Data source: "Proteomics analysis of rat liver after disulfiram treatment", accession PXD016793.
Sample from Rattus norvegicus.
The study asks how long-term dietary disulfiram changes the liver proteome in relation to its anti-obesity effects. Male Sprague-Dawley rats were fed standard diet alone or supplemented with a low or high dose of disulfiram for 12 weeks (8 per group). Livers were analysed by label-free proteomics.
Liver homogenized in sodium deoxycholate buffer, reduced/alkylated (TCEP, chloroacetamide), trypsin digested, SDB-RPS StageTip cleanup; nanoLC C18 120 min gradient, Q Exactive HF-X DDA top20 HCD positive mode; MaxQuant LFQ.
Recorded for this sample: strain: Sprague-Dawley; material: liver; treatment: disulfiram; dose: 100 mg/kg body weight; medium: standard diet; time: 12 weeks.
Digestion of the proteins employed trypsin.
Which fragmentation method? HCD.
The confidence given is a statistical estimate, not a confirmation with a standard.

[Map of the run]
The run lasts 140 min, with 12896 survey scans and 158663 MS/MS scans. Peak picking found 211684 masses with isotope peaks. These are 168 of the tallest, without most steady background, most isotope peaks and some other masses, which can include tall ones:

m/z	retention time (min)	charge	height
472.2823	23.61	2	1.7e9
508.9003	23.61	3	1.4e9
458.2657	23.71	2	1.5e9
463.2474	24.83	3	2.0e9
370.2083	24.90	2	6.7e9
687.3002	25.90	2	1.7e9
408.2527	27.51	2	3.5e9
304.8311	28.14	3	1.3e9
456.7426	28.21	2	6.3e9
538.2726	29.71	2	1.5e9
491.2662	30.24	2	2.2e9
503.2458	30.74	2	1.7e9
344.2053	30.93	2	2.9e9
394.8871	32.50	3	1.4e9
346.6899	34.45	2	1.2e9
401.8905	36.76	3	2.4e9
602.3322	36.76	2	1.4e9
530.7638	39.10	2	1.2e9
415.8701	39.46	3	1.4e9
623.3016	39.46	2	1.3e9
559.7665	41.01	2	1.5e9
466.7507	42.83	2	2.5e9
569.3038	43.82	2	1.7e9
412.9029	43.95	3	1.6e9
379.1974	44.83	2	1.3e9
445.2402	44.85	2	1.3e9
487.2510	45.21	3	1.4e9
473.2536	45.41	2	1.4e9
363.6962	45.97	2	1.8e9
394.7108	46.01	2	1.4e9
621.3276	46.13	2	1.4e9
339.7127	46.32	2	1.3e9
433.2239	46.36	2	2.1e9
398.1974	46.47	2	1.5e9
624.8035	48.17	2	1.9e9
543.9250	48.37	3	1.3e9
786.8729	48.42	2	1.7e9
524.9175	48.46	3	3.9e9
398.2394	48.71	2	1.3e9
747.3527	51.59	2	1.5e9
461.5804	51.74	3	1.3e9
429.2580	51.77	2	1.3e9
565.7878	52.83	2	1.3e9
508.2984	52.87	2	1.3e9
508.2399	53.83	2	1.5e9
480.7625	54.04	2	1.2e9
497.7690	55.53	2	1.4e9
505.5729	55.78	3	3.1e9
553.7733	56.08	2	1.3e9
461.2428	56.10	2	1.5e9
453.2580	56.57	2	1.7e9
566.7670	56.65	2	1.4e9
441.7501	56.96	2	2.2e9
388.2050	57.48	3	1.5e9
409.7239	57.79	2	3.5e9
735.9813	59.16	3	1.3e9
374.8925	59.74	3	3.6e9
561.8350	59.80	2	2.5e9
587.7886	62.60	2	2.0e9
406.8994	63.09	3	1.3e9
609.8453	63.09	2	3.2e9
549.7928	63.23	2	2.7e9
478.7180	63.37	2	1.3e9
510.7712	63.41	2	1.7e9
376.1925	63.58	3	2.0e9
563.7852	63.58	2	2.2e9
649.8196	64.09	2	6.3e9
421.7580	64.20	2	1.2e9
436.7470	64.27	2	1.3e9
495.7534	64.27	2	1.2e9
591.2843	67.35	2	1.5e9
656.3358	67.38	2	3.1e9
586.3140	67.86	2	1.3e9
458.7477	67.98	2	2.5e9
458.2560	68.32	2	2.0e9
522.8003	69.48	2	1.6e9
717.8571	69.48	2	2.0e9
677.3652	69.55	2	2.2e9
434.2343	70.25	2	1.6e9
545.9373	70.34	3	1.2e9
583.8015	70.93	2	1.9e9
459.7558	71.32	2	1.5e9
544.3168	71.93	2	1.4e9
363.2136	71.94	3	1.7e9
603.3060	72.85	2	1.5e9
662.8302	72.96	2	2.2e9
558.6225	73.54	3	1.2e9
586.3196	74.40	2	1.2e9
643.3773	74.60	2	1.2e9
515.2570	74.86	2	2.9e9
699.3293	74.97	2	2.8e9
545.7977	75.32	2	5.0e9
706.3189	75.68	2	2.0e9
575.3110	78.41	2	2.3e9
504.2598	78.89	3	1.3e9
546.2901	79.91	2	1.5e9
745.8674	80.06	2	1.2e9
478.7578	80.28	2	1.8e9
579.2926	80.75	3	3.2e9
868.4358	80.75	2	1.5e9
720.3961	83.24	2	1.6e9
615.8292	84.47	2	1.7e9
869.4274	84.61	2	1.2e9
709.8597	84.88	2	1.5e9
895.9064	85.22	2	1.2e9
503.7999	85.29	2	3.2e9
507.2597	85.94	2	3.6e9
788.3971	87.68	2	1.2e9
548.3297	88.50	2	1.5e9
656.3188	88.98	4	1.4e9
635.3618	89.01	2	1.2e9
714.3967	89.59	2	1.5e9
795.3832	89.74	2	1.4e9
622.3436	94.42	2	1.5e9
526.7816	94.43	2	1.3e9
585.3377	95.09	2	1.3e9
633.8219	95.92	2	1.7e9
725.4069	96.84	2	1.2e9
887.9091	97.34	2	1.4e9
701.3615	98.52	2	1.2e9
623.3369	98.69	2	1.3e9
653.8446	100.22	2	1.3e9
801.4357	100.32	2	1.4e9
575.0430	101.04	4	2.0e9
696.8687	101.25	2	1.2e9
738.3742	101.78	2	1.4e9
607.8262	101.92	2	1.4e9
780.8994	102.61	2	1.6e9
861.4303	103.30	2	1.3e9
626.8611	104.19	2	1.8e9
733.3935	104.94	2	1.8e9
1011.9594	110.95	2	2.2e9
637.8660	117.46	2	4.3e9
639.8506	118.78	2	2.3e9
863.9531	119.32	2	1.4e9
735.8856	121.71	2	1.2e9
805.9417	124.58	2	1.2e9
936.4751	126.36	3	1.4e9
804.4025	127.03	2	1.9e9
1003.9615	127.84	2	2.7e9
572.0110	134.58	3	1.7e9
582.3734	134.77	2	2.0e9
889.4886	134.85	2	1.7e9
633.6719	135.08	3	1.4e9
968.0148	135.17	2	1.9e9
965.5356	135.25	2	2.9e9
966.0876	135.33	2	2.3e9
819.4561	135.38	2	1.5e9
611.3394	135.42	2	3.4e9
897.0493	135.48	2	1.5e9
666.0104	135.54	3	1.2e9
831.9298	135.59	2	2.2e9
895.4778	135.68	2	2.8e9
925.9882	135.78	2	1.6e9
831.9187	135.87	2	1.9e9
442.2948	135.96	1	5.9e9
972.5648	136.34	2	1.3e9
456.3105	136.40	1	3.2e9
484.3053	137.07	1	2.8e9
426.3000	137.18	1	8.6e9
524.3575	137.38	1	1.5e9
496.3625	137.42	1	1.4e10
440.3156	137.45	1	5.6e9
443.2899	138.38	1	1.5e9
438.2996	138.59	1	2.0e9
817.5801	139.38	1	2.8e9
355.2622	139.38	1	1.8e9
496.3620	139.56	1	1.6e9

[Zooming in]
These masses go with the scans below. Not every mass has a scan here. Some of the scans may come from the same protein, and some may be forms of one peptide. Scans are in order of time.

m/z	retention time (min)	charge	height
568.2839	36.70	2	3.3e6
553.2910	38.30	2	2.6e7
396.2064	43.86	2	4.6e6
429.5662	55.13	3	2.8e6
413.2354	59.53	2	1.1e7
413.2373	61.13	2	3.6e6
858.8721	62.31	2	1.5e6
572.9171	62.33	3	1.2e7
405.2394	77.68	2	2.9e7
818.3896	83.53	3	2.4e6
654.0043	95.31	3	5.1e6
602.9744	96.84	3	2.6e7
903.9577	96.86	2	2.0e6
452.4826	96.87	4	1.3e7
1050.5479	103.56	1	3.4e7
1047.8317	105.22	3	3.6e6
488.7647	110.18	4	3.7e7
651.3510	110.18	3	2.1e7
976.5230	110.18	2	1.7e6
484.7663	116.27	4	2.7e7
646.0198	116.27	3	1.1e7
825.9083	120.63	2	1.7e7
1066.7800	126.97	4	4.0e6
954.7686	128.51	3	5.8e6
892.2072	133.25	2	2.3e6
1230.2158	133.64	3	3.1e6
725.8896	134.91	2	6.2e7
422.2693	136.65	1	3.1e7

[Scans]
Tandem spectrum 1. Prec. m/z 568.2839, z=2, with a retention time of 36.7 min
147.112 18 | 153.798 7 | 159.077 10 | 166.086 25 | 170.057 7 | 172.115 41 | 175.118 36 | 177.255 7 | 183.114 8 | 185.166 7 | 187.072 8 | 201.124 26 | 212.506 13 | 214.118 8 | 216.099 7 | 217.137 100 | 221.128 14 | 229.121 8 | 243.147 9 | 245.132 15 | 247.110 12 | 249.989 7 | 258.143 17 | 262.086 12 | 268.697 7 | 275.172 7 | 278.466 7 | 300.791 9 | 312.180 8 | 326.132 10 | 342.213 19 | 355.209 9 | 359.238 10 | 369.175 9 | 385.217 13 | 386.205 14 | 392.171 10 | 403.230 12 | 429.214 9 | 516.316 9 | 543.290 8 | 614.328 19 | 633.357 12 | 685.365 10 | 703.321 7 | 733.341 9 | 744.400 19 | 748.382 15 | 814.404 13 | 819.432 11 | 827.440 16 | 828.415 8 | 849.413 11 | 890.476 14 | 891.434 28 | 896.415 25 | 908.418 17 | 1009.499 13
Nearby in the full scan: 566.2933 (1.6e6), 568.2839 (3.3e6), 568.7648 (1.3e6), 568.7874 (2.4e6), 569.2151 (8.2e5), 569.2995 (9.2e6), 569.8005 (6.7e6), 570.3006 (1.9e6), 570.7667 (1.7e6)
Candidate sequences:
1. MIM[Oxidation]NNIQQK, 99%
Protein: SEC24 homolog D, COPII coat complex component (ENSRNOG00000070921, A0A8I6AII2)
Interpreted peaks: y1 +K at 147.11, y2 +Q at 275.17, y3 +Q at 403.23, y4 +I at 516.32, y6 +NN at 744.40, y7 +M[Oxidation] at 891.43, b2 +MI at 245.13, b3 +M[Oxidation] at 392.17, b6 +NNI at 733.34, y2-NH3 at 258.14, y3-H2O at 385.22, y3-NH3 at 386.21, y7-CH4SO at 827.44, a2 at 217.14

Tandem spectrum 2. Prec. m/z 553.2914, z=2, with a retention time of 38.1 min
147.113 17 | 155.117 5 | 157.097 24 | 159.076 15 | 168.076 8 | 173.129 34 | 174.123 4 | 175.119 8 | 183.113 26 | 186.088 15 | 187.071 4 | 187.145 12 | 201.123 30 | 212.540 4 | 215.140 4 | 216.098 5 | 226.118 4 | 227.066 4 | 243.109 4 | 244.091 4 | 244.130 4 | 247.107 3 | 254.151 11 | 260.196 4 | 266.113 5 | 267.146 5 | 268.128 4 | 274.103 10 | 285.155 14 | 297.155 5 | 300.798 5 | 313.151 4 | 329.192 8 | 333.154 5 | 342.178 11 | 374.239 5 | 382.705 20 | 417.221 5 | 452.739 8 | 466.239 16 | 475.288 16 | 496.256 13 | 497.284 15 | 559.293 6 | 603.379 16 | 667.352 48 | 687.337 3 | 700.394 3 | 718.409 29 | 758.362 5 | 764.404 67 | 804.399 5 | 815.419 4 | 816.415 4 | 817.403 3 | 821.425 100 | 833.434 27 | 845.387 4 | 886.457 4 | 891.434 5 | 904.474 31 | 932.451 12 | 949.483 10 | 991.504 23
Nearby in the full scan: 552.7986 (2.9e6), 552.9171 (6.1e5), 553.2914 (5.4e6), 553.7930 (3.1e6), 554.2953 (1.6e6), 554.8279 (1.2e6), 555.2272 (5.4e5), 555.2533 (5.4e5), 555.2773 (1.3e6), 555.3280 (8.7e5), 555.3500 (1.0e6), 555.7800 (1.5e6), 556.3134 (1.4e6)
Candidate sequences: unknown

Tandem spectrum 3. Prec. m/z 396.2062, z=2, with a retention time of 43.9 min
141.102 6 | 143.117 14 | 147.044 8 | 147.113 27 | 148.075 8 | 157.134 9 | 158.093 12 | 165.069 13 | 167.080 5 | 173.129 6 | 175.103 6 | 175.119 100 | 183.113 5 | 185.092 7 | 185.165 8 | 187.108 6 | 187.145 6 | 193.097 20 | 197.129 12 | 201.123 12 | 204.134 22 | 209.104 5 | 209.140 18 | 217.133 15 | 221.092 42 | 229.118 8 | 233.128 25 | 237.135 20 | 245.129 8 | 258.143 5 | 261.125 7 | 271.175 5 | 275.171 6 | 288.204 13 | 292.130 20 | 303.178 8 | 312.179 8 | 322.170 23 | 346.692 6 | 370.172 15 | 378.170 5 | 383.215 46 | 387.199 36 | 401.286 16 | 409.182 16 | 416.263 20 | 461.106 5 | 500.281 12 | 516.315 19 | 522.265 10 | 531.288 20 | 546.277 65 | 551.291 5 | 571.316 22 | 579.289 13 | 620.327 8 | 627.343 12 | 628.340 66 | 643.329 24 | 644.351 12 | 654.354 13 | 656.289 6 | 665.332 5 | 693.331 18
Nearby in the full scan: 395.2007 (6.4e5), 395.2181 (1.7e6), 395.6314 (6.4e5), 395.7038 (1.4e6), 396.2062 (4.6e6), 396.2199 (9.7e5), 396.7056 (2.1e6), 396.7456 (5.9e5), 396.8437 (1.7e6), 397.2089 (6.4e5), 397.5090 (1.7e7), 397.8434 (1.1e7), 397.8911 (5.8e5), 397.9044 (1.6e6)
Candidate sequences:
1. YGALPDR, 99%
Protein: Immunoglobulin-binding protein 1 (Igbp1, O08836)
Interpreted peaks: y1 +R at 175.12, y3 +PD at 387.20, y4 +L at 500.28, y5 +A at 571.32, y6 +G at 628.34, b2 +YG at 221.09, b3 +A at 292.13, y1-NH3 at 158.09, y3-NH3 at 370.17, a2 at 193.10

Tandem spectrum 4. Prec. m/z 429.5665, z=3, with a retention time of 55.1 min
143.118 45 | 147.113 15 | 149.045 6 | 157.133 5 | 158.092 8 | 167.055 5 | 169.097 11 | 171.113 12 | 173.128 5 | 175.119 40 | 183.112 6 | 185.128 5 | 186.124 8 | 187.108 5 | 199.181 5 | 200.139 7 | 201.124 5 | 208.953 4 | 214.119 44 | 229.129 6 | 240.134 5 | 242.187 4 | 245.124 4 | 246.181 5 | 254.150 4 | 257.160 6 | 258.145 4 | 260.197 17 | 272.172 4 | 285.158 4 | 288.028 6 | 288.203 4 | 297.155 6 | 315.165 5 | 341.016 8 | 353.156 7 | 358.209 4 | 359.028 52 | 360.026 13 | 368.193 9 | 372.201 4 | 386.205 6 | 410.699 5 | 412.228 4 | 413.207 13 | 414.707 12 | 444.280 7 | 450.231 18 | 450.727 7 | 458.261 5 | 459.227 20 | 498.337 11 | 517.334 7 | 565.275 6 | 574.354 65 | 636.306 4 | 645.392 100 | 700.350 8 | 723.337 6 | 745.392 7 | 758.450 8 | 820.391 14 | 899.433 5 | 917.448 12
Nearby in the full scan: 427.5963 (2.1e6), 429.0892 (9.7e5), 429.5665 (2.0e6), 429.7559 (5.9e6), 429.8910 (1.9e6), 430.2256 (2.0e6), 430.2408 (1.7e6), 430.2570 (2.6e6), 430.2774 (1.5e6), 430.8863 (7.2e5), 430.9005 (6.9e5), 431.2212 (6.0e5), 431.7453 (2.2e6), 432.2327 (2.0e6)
Candidate sequences:
1. GIAKPPSADFQR, 99%
Protein: Immunoglobulin-binding protein 1 (Igbp1, O08836)
Interpreted peaks: y1 +R at 175.12, y4 +DFQ at 565.28, y5 +A at 636.31, y6 +S at 723.34, y7 +P at 820.39, y7++ at 410.70, y8 +P at 917.45, y8++ at 459.23, b2 +GI at 171.11, y1-NH3 at 158.09, y8-H2O at 899.43, a2 at 143.12

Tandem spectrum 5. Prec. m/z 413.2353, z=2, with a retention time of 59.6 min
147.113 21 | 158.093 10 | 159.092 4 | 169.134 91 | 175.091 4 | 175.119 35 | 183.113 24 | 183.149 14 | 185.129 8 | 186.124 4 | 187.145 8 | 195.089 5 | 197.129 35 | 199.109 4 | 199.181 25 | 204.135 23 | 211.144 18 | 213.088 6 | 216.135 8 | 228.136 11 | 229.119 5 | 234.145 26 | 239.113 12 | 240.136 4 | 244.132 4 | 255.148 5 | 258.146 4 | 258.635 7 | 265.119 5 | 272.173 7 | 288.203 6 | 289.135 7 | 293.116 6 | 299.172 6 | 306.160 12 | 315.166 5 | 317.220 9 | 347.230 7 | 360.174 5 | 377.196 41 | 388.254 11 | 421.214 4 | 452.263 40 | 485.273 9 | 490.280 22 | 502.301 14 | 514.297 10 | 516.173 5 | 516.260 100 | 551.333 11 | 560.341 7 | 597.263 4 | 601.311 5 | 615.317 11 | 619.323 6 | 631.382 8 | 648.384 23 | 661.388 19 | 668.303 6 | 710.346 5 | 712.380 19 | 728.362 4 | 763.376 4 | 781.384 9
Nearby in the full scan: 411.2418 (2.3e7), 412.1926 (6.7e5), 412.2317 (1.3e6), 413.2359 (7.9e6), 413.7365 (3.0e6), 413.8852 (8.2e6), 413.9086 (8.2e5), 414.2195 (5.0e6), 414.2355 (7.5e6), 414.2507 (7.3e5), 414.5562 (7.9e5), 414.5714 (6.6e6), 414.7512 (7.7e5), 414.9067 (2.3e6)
Candidate sequences:
1. IPVPM[Oxidation]PR, 98%
Protein: Cytochrome P450 4A2 (Cyp4a2, P20816)
Interpreted peaks: y1 +R at 175.12, y2 +P at 272.17, y4 +PM[Oxidation] at 516.26, y4++ at 258.64, y6 +PV at 712.38, b2 +IP at 211.14, y1-NH3 at 158.09, y2-NH3 at 255.15, y4-CH4SO at 452.26, y5-CH4SO at 551.33, y6-CH4SO at 648.38, a2 at 183.15

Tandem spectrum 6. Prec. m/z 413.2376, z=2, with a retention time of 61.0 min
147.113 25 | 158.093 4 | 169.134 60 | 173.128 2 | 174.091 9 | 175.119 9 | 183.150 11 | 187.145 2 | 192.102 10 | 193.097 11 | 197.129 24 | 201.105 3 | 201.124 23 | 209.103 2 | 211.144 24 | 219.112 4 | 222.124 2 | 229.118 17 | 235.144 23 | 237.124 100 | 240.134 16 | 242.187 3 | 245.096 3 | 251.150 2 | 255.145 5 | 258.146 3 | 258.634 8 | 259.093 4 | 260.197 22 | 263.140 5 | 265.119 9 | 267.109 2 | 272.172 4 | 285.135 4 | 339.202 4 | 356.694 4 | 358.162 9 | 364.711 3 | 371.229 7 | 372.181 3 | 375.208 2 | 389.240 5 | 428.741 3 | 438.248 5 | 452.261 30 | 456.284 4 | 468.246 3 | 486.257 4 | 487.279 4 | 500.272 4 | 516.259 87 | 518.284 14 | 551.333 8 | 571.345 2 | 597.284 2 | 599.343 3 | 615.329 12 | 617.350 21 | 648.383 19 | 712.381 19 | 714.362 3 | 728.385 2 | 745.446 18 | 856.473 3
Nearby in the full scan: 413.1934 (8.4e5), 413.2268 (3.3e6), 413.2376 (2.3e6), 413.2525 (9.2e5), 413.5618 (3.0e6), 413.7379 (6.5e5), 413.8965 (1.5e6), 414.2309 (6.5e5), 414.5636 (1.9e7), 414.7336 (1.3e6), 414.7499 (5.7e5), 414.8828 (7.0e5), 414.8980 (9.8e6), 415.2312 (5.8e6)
Same precursor as scan 5. Shared peaks include scan 5's b2, y1, y2, y4, y4++ and y6.
Candidate sequences:
1. IPVPM[Oxidation]PR, 98%
Protein: Cytochrome P450 4A2 (Cyp4a2, P20816)
Interpreted peaks: y1 +R at 175.12, y2 +P at 272.17, y4 +PM[Oxidation] at 516.26, y4++ at 258.63, y5 +V at 615.33, y6 +P at 712.38, y6++ at 356.69, b2 +IP at 211.14, y1-NH3 at 158.09, y2-NH3 at 255.15, y4-CH4SO at 452.26, y5-CH4SO at 551.33, y6-CH4SO at 648.38, a2 at 183.15
Further peaks fit a co-eluting peptide: TYVEKVEELK (3+), giving y1 at 147.11, y2 at 260.20, b2 at 265.12, y3 at 389.24, y4 at 518.28, y5 at 617.35, y6 at 745.45

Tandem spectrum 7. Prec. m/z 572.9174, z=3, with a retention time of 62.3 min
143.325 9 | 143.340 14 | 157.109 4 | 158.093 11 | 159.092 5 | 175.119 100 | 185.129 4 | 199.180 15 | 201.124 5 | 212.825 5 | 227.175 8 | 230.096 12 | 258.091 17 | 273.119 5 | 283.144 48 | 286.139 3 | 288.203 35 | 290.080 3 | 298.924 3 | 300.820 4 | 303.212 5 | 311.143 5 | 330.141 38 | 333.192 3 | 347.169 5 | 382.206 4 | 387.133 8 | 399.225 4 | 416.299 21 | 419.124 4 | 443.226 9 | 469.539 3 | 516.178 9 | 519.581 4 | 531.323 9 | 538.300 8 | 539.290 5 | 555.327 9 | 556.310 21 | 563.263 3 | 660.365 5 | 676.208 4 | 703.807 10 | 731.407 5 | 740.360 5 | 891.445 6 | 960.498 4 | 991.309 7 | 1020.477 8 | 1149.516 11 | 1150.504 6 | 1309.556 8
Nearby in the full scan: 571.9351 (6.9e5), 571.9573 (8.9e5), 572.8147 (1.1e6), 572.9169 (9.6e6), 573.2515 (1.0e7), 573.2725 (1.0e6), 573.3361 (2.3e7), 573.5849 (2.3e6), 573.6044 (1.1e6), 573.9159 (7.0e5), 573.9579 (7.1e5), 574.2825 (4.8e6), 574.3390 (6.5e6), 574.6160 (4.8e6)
Candidate sequences:
1. FYPC[Carbamidomethyl]EEC[Carbamidomethyl]AEDIRK, 99%
Protein: FAD-linked sulfhydryl oxidase ALR (Gfer, Q63042)
Interpreted peaks: y2 +RK at 303.21, y3 +I at 416.30, y4 +D at 531.32, y5 +E at 660.37, y6 +A at 731.41, y7 +C[Carbamidomethyl] at 891.45, y8 +E at 1020.48, y9 +E at 1149.52, y10 +C[Carbamidomethyl] at 1309.56, y11++ +P at 703.81, y11+++ at 469.54, b2 +FY at 311.14, a2 at 283.14, internal PC[Carbamidomethyl]E at 387.13, internal C[Carbamidomethyl]EE at 419.12, internal PC[Carbamidomethyl]EE at 516.18, internal PC[Carbamidomethyl]EEC[Carbamidomethyl] at 676.21

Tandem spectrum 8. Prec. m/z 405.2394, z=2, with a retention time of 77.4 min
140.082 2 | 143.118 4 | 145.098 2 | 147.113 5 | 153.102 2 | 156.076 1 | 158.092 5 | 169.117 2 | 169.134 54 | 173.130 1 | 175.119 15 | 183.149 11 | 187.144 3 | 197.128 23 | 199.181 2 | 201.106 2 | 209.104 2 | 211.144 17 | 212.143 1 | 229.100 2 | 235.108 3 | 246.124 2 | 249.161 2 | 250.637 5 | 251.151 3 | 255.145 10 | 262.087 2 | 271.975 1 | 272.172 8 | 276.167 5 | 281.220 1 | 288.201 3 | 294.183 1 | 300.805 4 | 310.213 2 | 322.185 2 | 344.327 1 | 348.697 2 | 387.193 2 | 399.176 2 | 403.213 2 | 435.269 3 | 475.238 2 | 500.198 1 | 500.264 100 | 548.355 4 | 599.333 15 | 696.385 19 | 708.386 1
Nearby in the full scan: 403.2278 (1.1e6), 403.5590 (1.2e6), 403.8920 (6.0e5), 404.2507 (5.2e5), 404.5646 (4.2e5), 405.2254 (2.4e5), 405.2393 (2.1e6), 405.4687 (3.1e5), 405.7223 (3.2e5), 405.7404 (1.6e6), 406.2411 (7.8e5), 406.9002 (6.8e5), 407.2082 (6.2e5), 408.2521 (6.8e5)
Against scan 5, this peptide measures about 15.99 Da lighter. Shared peaks include scan 5's b2, y1 and y2. Shifted by that mass, divided by the ion's charge: that scan's y4 to 500.26, y4++ to 250.64, y6 to 696.39.
Candidate sequences:
1. IPVPMPR, 99%
Protein: Cytochrome P450 4A2 (Cyp4a2, P20816)
Interpreted peaks: y1 +R at 175.12, y2 +P at 272.17, y3 +M at 403.21, y4 +P at 500.26, y4++ at 250.64, y5 +V at 599.33, y6 +P at 696.39, y6++ at 348.70, b2 +IP at 211.14, b3 +V at 310.21, y1-NH3 at 158.09, y2-NH3 at 255.15, a2 at 183.15, internal PV-CO at 169.13, internal PV at 197.13, internal PM-CO at 201.11, internal PM at 229.10, internal PVP at 294.18

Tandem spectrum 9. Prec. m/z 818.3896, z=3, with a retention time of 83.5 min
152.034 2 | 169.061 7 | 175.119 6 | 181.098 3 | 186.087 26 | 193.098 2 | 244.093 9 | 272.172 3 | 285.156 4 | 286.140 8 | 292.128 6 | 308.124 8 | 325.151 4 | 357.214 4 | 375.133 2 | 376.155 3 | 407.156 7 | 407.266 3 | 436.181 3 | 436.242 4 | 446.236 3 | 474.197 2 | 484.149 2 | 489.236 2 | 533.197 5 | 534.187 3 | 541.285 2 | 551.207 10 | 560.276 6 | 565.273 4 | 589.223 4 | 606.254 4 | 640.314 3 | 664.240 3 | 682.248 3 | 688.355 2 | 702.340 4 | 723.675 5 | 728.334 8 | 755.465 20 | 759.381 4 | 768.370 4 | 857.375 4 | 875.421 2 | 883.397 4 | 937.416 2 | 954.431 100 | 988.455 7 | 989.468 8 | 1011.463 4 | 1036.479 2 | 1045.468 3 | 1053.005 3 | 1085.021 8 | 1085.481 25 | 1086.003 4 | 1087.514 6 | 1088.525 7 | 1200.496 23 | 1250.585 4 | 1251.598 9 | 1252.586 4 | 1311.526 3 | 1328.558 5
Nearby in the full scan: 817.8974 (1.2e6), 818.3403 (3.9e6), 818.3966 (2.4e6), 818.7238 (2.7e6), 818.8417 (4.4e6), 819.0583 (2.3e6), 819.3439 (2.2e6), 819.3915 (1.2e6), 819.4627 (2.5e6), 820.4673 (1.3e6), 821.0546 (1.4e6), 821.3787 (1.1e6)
Candidate sequences:
1. GQVPPLVTTEC[Carbamidomethyl]M[Oxidation]IQDQGHSSPR, 90%
Protein: SEC24 homolog D, COPII coat complex component (ENSRNOG00000070921, A0A8I6AII2)
Interpreted peaks: y1 +R at 175.12, y2 +P at 272.17, y4 +SS at 446.24, y6 +GH at 640.31, y7 +Q at 768.37, y8 +D at 883.40, y9 +Q at 1011.46, y18++ at 1036.48, y19+++ +P at 723.68, b2 +GQ at 186.09, b3 +V at 285.16, b2-NH3 at 169.06
Further peaks fit a co-eluting peptide: SGYQDMPEYENFR (2+), giving b3 at 308.12, b4 at 436.18, b5 at 551.21, y4 at 565.27, b6 at 682.25, y5 at 728.33, y6 at 857.38, y7 at 954.43, y9 at 1200.50, y10 at 1328.56

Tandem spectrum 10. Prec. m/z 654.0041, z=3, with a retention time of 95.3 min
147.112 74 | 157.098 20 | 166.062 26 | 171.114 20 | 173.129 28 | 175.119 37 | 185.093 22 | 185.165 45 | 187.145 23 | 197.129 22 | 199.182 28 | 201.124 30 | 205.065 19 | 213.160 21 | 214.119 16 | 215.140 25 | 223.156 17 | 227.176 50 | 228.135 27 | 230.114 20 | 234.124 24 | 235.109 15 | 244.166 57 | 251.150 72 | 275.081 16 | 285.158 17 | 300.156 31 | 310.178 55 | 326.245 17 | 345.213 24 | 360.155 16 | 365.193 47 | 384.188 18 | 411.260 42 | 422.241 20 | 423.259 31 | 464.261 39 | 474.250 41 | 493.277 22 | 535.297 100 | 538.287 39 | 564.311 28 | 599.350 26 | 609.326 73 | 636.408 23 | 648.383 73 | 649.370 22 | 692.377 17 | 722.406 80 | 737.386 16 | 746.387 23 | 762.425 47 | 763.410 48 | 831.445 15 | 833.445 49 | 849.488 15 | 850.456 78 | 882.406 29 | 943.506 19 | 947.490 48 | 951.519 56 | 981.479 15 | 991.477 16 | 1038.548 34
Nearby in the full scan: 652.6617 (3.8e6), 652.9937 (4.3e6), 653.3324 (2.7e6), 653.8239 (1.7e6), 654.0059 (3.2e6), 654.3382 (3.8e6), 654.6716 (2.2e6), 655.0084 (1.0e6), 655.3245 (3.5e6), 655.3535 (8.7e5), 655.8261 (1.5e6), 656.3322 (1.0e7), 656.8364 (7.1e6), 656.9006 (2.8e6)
Candidate sequences:
1. IHNVALNC[Carbamidomethyl]STQLADLYK, 99%
Protein: SEC24 homolog D, COPII coat complex component (ENSRNOG00000070921, A0A8I6AII2)
Interpreted peaks: y1 +K at 147.11, y2 +Y at 310.18, y3 +L at 423.26, y4 +D at 538.29, y5 +A at 609.33, y6 +L at 722.41, y8 +TQ at 951.52, y9 +S at 1038.55, b2 +IH at 251.15, b3 +N at 365.19, b4 +V at 464.26, b5 +A at 535.30, b6 +L at 648.38, b7 +N at 762.43, y7-NH3 at 833.45, b9-H2O at 991.48, a2 at 223.16, internal VA at 171.11, internal NV at 214.12, internal LN at 228.14, internal TQ at 230.11, internal NC[Carbamidomethyl] at 275.08, internal NVA at 285.16, internal LAD at 300.16

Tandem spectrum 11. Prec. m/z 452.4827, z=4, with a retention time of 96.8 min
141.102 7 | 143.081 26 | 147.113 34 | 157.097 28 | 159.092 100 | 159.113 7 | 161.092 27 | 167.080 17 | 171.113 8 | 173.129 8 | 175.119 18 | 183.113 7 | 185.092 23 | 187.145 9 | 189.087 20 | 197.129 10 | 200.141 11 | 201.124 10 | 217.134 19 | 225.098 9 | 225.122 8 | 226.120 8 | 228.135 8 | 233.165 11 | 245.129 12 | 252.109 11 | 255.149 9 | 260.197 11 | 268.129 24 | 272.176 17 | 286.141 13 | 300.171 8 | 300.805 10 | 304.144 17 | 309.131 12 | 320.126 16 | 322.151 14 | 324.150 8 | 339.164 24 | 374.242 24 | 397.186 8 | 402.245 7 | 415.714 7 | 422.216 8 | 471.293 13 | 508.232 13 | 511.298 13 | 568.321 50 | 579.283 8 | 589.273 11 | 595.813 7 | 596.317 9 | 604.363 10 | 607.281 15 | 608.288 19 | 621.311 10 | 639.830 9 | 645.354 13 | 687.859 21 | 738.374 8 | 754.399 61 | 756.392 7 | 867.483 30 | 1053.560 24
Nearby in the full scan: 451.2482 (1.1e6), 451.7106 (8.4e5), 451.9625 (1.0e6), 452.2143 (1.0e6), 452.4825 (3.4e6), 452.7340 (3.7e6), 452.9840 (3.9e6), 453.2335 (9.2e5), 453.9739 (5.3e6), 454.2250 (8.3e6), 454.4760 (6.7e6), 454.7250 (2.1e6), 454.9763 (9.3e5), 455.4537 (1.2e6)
Candidate sequences:
1. FPSTPSHWLWGHNLK, 99%
Protein: Cytochrome P450 4A2 (Cyp4a2, P20816)
Interpreted peaks: y1 +K at 147.11, y2 +L at 260.20, y3 +N at 374.24, y4 +H at 511.30, y5 +G at 568.32, y6 +W at 754.40, y7 +L at 867.48, y8 +W at 1053.56, y9++ +H at 595.81, y11++ +PS at 687.86, y12++ +T at 738.37, y14++++ +PS at 415.71, b2 +FP at 245.13, a2 at 217.13, internal PST-H2O at 268.13, internal PST at 286.14, internal GHN at 309.13, internal PSH at 322.15, internal GHNL at 422.22, internal PSHW at 508.23, internal PSTPSH at 607.28, internal PSHWL at 621.31, immonium W at 159.09, y9++ iso1 at 596.32

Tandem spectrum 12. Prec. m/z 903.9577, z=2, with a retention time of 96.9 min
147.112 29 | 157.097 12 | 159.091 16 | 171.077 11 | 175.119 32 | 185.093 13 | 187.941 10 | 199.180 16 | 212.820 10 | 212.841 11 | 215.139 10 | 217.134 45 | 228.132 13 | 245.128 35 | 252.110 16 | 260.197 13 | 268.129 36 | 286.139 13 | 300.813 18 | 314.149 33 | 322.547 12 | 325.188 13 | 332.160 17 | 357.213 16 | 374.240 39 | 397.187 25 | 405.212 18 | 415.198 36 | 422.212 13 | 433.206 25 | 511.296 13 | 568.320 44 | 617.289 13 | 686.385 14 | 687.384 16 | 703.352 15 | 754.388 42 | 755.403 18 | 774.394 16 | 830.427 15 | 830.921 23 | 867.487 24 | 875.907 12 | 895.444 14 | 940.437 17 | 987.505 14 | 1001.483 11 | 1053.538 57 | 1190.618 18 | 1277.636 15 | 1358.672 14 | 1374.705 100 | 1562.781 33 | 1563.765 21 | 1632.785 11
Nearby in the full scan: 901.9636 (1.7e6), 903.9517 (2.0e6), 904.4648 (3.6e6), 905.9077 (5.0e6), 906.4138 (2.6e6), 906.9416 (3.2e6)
The same neutral mass as scan 11, in a different charge state and at about the same time. The peaks in common include scan 11's b2, y1, y2, y3, y4, y5, y6 and y7.
Candidate sequences:
1. FPSTPSHWLWGHNLK, 99%
Protein: Cytochrome P450 4A2 (Cyp4a2, P20816)
Interpreted peaks: y1 +K at 147.11, y2 +L at 260.20, y3 +N at 374.24, y4 +H at 511.30, y5 +G at 568.32, y6 +W at 754.39, y7 +L at 867.49, y9 +HW at 1190.62, y10 +S at 1277.64, y11 +P at 1374.71, y13 +ST at 1562.78, y14++ +P at 830.43, b2 +FP at 245.13, b3 +S at 332.16, b4 +T at 433.21, b6 +PS at 617.29, b8 +HW at 940.44, y3-NH3 at 357.21, b3-H2O at 314.15, b4-H2O at 415.20, a2 at 217.13, a4 at 405.21, p-NH3++ at 895.44, internal PS-CO at 157.10, internal PS at 185.09, internal NL at 228.13, internal HN at 252.11, internal PST-H2O at 268.13, internal PST at 286.14, internal GHNL at 422.21, immonium W at 159.09

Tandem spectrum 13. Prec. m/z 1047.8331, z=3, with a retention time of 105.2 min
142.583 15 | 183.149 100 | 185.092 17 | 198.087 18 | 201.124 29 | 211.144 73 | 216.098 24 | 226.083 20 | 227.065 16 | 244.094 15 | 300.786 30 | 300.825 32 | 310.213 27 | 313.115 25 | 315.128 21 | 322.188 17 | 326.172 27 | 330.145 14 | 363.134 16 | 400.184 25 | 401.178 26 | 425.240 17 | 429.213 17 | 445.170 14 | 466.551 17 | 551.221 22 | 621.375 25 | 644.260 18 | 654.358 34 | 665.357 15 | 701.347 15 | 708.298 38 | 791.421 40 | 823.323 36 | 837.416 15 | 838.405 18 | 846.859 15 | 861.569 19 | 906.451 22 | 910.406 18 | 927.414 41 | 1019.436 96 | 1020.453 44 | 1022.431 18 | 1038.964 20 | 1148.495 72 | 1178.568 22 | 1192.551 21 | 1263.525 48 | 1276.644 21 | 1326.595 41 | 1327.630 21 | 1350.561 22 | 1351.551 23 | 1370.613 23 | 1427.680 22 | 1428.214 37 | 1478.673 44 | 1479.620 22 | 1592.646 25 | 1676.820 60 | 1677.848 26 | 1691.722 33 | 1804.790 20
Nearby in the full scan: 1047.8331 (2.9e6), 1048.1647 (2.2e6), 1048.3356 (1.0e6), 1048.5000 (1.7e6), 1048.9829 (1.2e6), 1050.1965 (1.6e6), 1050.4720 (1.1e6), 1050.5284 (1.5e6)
Candidate sequences: no reliable match

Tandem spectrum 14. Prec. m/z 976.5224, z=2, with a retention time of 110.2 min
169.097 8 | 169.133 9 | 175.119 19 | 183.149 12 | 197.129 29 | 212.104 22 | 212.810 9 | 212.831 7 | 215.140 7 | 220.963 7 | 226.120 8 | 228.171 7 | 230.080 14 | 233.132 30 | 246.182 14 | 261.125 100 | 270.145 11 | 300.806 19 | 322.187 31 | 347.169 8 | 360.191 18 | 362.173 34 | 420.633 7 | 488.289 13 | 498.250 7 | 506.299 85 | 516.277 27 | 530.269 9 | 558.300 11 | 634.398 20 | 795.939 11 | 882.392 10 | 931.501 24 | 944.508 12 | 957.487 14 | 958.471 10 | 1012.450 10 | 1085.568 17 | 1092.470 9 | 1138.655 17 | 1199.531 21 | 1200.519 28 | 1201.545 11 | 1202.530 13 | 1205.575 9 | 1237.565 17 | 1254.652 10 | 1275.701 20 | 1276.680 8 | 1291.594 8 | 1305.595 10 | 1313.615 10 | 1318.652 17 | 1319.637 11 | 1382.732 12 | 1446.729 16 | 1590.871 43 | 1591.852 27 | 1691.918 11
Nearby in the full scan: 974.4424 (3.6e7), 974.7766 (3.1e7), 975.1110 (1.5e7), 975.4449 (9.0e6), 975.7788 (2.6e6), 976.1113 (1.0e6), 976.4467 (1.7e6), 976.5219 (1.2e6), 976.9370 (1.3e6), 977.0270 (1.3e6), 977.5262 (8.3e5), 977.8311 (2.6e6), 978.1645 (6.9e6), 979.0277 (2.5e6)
Candidate sequences:
1. M[Oxidation]LTPAFHYDILKPYVK, 99%
Protein: Cytochrome P450 4A2 (Cyp4a2, P20816) (or a close relative)
Interpreted peaks: y2 +VK at 246.18, y4 +PY at 506.30, y5 +K at 634.40, y8++ +DIL at 488.29, y9 +Y at 1138.66, y10 +H at 1275.70, y13 +PAF at 1590.87, y13++ at 795.94, y14 +T at 1691.92, b2 +M[Oxidation]L at 261.13, b3 +T at 362.17, b5 +PA at 530.27, b9 at 1092.47, b10 +I at 1205.58, b11 +L at 1318.65, b12 +K at 1446.73, y2-H2O at 228.17, b2-CH4SO at 197.13, b11-CH4SO at 1254.65, a2 at 233.13, internal PA at 169.10, internal LT at 215.14, internal TPA at 270.15, internal PYV at 360.19

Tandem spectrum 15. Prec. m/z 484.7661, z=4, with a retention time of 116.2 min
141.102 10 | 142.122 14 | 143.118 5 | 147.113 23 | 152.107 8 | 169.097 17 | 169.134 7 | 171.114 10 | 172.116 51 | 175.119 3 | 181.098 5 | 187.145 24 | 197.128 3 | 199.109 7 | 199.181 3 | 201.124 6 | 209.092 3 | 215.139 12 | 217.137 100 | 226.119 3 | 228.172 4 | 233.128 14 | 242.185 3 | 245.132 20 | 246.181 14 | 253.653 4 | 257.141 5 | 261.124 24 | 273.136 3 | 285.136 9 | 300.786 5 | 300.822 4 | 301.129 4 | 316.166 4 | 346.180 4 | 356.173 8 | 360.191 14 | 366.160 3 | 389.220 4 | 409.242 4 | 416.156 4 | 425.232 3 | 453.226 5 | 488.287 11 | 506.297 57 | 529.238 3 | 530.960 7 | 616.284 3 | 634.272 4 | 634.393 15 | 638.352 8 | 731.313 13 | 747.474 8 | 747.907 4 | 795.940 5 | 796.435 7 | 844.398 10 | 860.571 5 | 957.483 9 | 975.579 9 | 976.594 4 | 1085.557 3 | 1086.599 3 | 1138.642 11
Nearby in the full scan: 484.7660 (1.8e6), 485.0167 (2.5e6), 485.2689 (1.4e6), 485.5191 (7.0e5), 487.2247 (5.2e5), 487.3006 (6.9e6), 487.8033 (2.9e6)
Relative to scan 14, the neutral mass is about 15.99 Da lighter. Shared peaks include scan 14's y2, y4, y5, y9 and y13++. Moved by the same mass: scan 14's b2 to 245.13, b3 to 346.18.
Candidate sequences:
1. MLTPAFHYDILKPYVK, 99%
Protein: Cytochrome P450 4A2 (Cyp4a2, P20816) (or a close relative)
Interpreted peaks: y1 +K at 147.11, y2 +V at 246.18, y3 +Y at 409.24, y4 +P at 506.30, y4++ at 253.65, y5 +K at 634.39, y6 +L at 747.47, y7 +I at 860.57, y8 +D at 975.58, y9 +Y at 1138.64, y10++ +H at 638.35, y13++ +PAF at 795.94, y13+++ at 530.96, b2 +ML at 245.13, b3 +T at 346.18, y2-H2O at 228.17, y4-H2O at 488.29, a2 at 217.14, internal PA-CO at 141.10, internal PA at 169.10, internal TP-CO at 171.11, internal TP-H2O at 181.10, internal LT-CO at 187.15, internal LT-H2O at 197.13, internal TP at 199.11, internal LT at 215.14, internal PY-CO at 233.13, internal LK at 242.19, internal FH-CO at 257.14, internal PY at 261.12, internal HY-CO at 273.14, internal FH at 285.14, internal HY at 301.13, internal PAF at 316.17, internal AFH at 356.17, internal PYV at 360.19, internal KPY at 389.22, internal HYD at 416.16, internal PAFH at 453.23, internal HYDI at 529.24, internal PAFHY at 616.28, internal PAFHYD at 731.31, y13++ iso1 at 796.44

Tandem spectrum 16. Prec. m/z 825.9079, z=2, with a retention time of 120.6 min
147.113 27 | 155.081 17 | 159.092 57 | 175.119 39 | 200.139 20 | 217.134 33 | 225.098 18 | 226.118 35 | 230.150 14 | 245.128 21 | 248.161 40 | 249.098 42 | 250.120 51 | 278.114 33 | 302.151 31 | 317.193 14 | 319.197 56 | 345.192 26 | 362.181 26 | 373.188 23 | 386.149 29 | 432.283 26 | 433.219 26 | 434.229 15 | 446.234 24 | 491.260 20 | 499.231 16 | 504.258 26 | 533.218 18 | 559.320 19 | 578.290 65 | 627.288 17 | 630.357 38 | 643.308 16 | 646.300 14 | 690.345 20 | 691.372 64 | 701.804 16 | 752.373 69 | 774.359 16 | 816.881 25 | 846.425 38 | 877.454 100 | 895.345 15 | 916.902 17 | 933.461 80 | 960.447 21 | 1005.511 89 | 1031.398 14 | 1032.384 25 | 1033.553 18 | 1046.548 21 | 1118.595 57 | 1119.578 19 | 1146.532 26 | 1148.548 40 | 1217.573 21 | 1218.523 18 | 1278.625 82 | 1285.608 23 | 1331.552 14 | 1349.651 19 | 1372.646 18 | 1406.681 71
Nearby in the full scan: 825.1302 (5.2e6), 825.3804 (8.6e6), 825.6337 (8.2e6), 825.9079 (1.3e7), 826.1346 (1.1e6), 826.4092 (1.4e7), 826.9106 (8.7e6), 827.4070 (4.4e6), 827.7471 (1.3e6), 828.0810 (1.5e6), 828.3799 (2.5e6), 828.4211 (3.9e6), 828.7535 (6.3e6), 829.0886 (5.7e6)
Candidate sequences:
1. FPGAC[Carbamidomethyl]LQWLSGSTAR, 99%
Protein: Cytochrome P450 4A2 (Cyp4a2, P20816)
Interpreted peaks: y1 +R at 175.12, y5 at 491.26, y6 +S at 578.29, y7 +L at 691.37, y8 +W at 877.45, y9 +Q at 1005.51, y10 +L at 1118.60, y11 +C[Carbamidomethyl] at 1278.63, y12 +A at 1349.65, y13 +G at 1406.68, y14++ +P at 752.37, b2 +FP at 245.13, b3 +G at 302.15, b4 +A at 373.19, b5 +C[Carbamidomethyl] at 533.22, b6 +L at 646.30, b7 +Q at 774.36, b8 +W at 960.45, b11 +LSG at 1217.57, a2 at 217.13, a4 at 345.19, internal PG at 155.08, internal PGA at 226.12, internal PGAC[Carbamidomethyl] at 386.15, internal PGAC[Carbamidomethyl]L at 499.23, internal PGAC[Carbamidomethyl]LQ at 627.29, immonium W at 159.09
Further peaks fit a co-eluting peptide: AKVDEFPLC[Carbamidomethyl]GHM[Oxidation]VSDEYEQLSSEALEAAR (4+), giving b2 at 200.14, y3 at 317.19, y4 at 446.23, y5 at 559.32, y6 at 630.36, b6 at 690.35, y9 at 933.46, y10 at 1046.55

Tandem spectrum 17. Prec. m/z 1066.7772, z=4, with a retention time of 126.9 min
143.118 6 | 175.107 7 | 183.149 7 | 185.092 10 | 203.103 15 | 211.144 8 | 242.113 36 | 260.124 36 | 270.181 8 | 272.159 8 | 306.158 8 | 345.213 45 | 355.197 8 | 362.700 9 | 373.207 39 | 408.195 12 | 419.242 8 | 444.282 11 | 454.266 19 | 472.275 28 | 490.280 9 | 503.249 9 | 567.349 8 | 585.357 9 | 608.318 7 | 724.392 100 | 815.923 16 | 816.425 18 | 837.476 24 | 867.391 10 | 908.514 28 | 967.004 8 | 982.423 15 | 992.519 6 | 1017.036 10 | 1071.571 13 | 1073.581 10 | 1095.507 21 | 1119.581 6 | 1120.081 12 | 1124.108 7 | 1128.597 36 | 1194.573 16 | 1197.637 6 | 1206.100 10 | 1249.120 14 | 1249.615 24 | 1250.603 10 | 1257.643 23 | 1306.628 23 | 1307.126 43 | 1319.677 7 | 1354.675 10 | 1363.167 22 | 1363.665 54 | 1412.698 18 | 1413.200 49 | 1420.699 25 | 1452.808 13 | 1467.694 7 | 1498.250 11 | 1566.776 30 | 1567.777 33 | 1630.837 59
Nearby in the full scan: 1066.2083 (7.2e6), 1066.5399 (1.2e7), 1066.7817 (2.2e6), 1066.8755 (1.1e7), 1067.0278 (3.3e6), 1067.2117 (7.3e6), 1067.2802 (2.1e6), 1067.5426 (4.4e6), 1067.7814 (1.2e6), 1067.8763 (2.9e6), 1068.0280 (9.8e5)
Candidate sequences:
1. M[Oxidation]FILDKVEGDTC[Carbamidomethyl]SLN[Deamidated]EFTITGSTYAPIGEVQKDDKPVK at M+1, 35%
2. M[Oxidation]FILDKVEGDTC[Carbamidomethyl]SLNEFTITGSTYAPIGEVQKDDKPVK at M+2, 25%
Protein: Sarcoplasmic/endoplasmic reticulum calcium ATPase 2 (Atp2a2, P11507), if the peptide is right
Interpreted peaks, taking the likeliest candidate: y13 at 1452.81, y19++ at 1017.04, y20++ +I at 1073.58, y21++ +T at 1124.11, y22++ +F at 1197.64, y24++ +N[Deamidated]E at 1319.68, b3 +M[Oxidation]FI at 408.20, b8 at 992.52

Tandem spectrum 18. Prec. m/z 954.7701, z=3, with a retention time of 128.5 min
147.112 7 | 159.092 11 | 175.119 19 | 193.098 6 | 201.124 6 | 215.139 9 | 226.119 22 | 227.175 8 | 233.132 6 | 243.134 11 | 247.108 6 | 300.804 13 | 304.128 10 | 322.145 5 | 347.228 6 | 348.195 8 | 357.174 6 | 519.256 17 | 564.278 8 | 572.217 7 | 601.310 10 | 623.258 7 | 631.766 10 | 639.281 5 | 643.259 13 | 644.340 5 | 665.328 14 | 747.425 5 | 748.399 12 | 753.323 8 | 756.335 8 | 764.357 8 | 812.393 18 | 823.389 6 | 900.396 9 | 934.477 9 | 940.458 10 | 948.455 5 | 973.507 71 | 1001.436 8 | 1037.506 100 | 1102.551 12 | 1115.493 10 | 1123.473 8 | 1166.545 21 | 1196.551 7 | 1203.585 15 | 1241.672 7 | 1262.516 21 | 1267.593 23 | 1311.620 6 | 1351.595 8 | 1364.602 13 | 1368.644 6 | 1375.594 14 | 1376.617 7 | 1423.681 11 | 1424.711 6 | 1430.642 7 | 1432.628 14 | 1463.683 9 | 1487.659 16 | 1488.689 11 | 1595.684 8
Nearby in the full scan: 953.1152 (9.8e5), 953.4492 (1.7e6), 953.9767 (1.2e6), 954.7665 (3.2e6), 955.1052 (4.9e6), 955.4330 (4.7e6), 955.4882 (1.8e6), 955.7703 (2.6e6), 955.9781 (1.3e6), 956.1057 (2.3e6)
Candidate sequences:
1. LDWSHNFTNM[Oxidation]LGYTEPQFTELM[Oxidation]R, 99%
Protein: a variant or close relative of Citrate synthase, mitochondrial (Cs, Q8VHF5)
Interpreted peaks: y1 +R at 175.12, y4 +ELM[Oxidation] at 564.28, y5 +T at 665.33, y6 +F at 812.39, y7 +Q at 940.46, y8 +P at 1037.51, y8++ at 519.26, y9 +E at 1166.55, y10 +T at 1267.59, y11 +Y at 1430.64, y12 +G at 1487.66, b5 at 639.28, b6 +N at 753.32, b7 +F at 900.40, b8 +T at 1001.44, b9 +N at 1115.49, b10 +M[Oxidation] at 1262.52, b10++ at 631.77, b11 +L at 1375.59, b12 +G at 1432.63, b13 +Y at 1595.68, y6-CH4SO at 748.40, y8-CH4SO at 973.51, y9-CH4SO at 1102.55, y12-CH4SO at 1423.68, b10-NH3++ at 623.26, a2 at 201.12, internal EL-CO at 215.14, internal PQ at 226.12, internal EL at 243.13, immonium W at 159.09

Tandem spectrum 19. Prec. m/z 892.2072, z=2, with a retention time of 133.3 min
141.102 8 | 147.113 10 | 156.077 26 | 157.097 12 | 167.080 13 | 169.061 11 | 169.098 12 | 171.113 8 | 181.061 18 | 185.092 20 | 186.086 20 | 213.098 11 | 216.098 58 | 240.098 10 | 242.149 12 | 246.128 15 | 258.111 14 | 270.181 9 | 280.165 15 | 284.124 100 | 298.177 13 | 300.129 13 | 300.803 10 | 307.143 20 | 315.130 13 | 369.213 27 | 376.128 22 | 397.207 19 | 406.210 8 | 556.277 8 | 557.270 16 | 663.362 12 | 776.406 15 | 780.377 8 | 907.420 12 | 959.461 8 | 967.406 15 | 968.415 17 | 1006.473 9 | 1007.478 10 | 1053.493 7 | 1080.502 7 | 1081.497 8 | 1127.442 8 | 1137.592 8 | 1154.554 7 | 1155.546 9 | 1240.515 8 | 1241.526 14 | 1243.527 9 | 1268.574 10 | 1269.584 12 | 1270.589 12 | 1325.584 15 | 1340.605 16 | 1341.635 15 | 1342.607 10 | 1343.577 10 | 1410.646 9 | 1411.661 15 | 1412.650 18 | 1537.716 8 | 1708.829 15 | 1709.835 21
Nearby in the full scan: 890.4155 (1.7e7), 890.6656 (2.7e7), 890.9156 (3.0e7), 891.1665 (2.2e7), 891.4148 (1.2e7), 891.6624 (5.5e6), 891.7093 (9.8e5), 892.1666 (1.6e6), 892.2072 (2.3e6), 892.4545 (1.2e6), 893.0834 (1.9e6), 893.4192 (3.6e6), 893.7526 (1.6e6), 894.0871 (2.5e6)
Candidate sequences: no reliable match

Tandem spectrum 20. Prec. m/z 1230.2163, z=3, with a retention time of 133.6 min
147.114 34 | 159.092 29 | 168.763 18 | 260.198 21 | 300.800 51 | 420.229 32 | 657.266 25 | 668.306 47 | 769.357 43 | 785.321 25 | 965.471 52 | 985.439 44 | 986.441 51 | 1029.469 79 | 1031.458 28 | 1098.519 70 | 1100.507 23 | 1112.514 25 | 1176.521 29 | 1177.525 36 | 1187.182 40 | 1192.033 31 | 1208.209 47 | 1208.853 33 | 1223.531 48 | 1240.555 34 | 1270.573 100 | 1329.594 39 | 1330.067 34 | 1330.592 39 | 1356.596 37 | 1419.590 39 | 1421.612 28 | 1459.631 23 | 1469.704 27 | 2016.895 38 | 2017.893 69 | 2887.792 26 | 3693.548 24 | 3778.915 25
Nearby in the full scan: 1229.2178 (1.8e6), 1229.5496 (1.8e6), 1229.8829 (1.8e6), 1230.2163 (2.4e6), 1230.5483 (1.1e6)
Candidate sequences:
1. C[Carbamidomethyl]REEVQSILGDGTSVTWDHLDQMPYTTM[Oxidation]C[Carbamidomethyl]IK at M+2, 50%
2. C[Carbamidomethyl]REEVQSILGDGTSVTWDHLDQ[Deamidated]MPYTTM[Oxidation]C[Carbamidomethyl]IK at M+1, 10%
Protein: Cytochrome P450 4A2 (Cyp4a2, P20816), if the peptide is right
Interpreted peaks, taking the likeliest candidate: y1 +K at 147.11, y2 +I at 260.20, y3 +C[Carbamidomethyl] at 420.23, y5 +TM[Oxidation] at 668.31, y6 +T at 769.36, y8 +PY at 1029.47, b23++ at 1329.59, b25++ +PY at 1459.63, y8-CH4SO at 965.47, y18-H2O++ at 1112.51, y20-NH3++ at 1192.03, b5-NH3 at 657.27, b6-NH3 at 785.32, b8-NH3 at 985.44, b9-NH3 at 1098.52, b11-NH3 at 1270.57, b18-NH3 at 2016.90, p-H2O+++ at 1223.53, immonium W at 159.09, b8-NH3 iso1 at 986.44, b18-NH3 iso1 at 2017.89

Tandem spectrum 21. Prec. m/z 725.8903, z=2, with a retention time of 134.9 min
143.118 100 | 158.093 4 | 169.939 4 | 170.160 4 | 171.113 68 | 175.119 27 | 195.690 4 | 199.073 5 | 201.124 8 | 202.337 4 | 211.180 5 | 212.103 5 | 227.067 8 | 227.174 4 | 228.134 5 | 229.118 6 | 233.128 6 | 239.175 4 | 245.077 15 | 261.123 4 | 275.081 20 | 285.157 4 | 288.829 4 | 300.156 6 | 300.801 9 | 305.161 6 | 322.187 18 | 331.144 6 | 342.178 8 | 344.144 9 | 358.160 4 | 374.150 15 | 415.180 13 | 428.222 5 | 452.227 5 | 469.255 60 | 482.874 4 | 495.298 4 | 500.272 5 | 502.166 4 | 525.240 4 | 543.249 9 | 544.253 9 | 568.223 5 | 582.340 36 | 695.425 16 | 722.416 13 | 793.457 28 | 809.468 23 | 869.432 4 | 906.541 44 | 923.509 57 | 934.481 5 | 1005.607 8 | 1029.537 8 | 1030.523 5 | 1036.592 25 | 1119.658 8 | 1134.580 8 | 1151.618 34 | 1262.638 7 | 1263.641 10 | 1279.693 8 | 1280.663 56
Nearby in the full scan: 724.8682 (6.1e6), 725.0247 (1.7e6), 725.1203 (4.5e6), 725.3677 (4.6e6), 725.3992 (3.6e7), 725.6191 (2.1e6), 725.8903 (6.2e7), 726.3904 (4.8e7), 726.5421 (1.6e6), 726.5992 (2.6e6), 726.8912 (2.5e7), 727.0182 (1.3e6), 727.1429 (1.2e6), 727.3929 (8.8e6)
Candidate sequences:
1. AVEDLNNLIFFR, 99%
Protein: Cytochrome P450 4A2 (Cyp4a2, P20816)
Interpreted peaks: y1 +R at 175.12, y2 +F at 322.19, y3 +F at 469.26, y4 +I at 582.34, y5 +L at 695.43, y6 +N at 809.47, y7 +N at 923.51, y8 +L at 1036.59, y9 +D at 1151.62, y10 +E at 1280.66, b2 +AV at 171.11, b3 +E at 300.16, b4 +D at 415.18, b8 at 869.43, y1-NH3 at 158.09, y2-NH3 at 305.16, y3-NH3 at 452.23, y10-NH3 at 1263.64, a2 at 143.12, internal VE-CO at 201.12, internal ED-H2O at 227.07, internal LI at 227.17, internal LN at 228.13, internal VE at 229.12, internal ED at 245.08, internal LNN at 342.18, internal VED at 344.14, internal EDL at 358.16

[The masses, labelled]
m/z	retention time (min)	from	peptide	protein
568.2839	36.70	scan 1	MIM[Oxidation]NNIQQK	SEC24 homolog D, COPII coat complex component (A0A8I6AII2)
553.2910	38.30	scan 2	unknown	-
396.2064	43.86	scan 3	YGALPDR	Igbp1
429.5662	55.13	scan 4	GIAKPPSADFQR	Igbp1
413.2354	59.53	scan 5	IPVPM[Oxidation]PR	Cyp4a2
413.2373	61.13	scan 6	IPVPM[Oxidation]PR	Cyp4a2
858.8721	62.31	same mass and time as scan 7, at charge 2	FYPC[Carbamidomethyl]EEC[Carbamidomethyl]AEDIRK	Gfer
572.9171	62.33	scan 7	FYPC[Carbamidomethyl]EEC[Carbamidomethyl]AEDIRK	Gfer
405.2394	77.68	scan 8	IPVPMPR	Cyp4a2
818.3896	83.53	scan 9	GQVPPLVTTEC[Carbamidomethyl]M[Oxidation]IQDQGHSSPR	SEC24 homolog D, COPII coat complex component (A0A8I6AII2)
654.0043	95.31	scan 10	IHNVALNC[Carbamidomethyl]STQLADLYK	SEC24 homolog D, COPII coat complex component (A0A8I6AII2)
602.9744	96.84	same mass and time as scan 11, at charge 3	FPSTPSHWLWGHNLK	Cyp4a2
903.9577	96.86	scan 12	FPSTPSHWLWGHNLK	Cyp4a2
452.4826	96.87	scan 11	FPSTPSHWLWGHNLK	Cyp4a2
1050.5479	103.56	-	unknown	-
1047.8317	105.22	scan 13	unknown	-
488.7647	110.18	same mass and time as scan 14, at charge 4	M[Oxidation]LTPAFHYDILKPYVK	Cyp4a2 (or a close relative)
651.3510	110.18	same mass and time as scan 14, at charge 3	M[Oxidation]LTPAFHYDILKPYVK	Cyp4a2 (or a close relative)
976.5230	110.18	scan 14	M[Oxidation]LTPAFHYDILKPYVK	Cyp4a2 (or a close relative)
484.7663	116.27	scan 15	MLTPAFHYDILKPYVK	Cyp4a2 (or a close relative)
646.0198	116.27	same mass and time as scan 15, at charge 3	MLTPAFHYDILKPYVK	Cyp4a2 (or a close relative)
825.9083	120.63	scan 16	FPGAC[Carbamidomethyl]LQWLSGSTAR	Cyp4a2
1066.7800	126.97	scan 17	M[Oxidation]FILDKVEGDTC[Carbamidomethyl]SLN[Deamidated]EFTITGSTYAPIGEVQKDDKPVK at M+1 (only a guess)	Atp2a2, if the peptide is right
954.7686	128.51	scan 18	LDWSHNFTNM[Oxidation]LGYTEPQFTELM[Oxidation]R	a variant or close relative of Cs
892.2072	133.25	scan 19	unknown	-
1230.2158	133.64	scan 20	C[Carbamidomethyl]REEVQSILGDGTSVTWDHLDQMPYTTM[Oxidation]C[Carbamidomethyl]IK at M+2 (only a guess)	Cyp4a2, if the peptide is right
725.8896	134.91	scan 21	AVEDLNNLIFFR	Cyp4a2
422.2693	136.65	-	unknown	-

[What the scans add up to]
- Scans 1, 9 and 10: 3 peptides of SEC24 homolog D, COPII coat complex component (ENSRNOG00000070921, A0A8I6AII2). These scans cover residues 309-330, 782-798 and 992-1000 of its 1052 residues.
- Scans 3 and 4: 2 peptides of Immunoglobulin-binding protein 1 (Igbp1, O08836). These scans cover residues 278-296 of its 340 residues.
- Scans 5, 6, 8, 11, 12, 14, 15, 16 and 21: 5 peptides of Cytochrome P450 4A2 (Cyp4a2, P20816). These scans cover residues 51-65, 79-93, 139-154, 214-225 and 481-487 of its 504 residues. 1 of the peptides could also come from a close relative. Scan 20 may belong here too.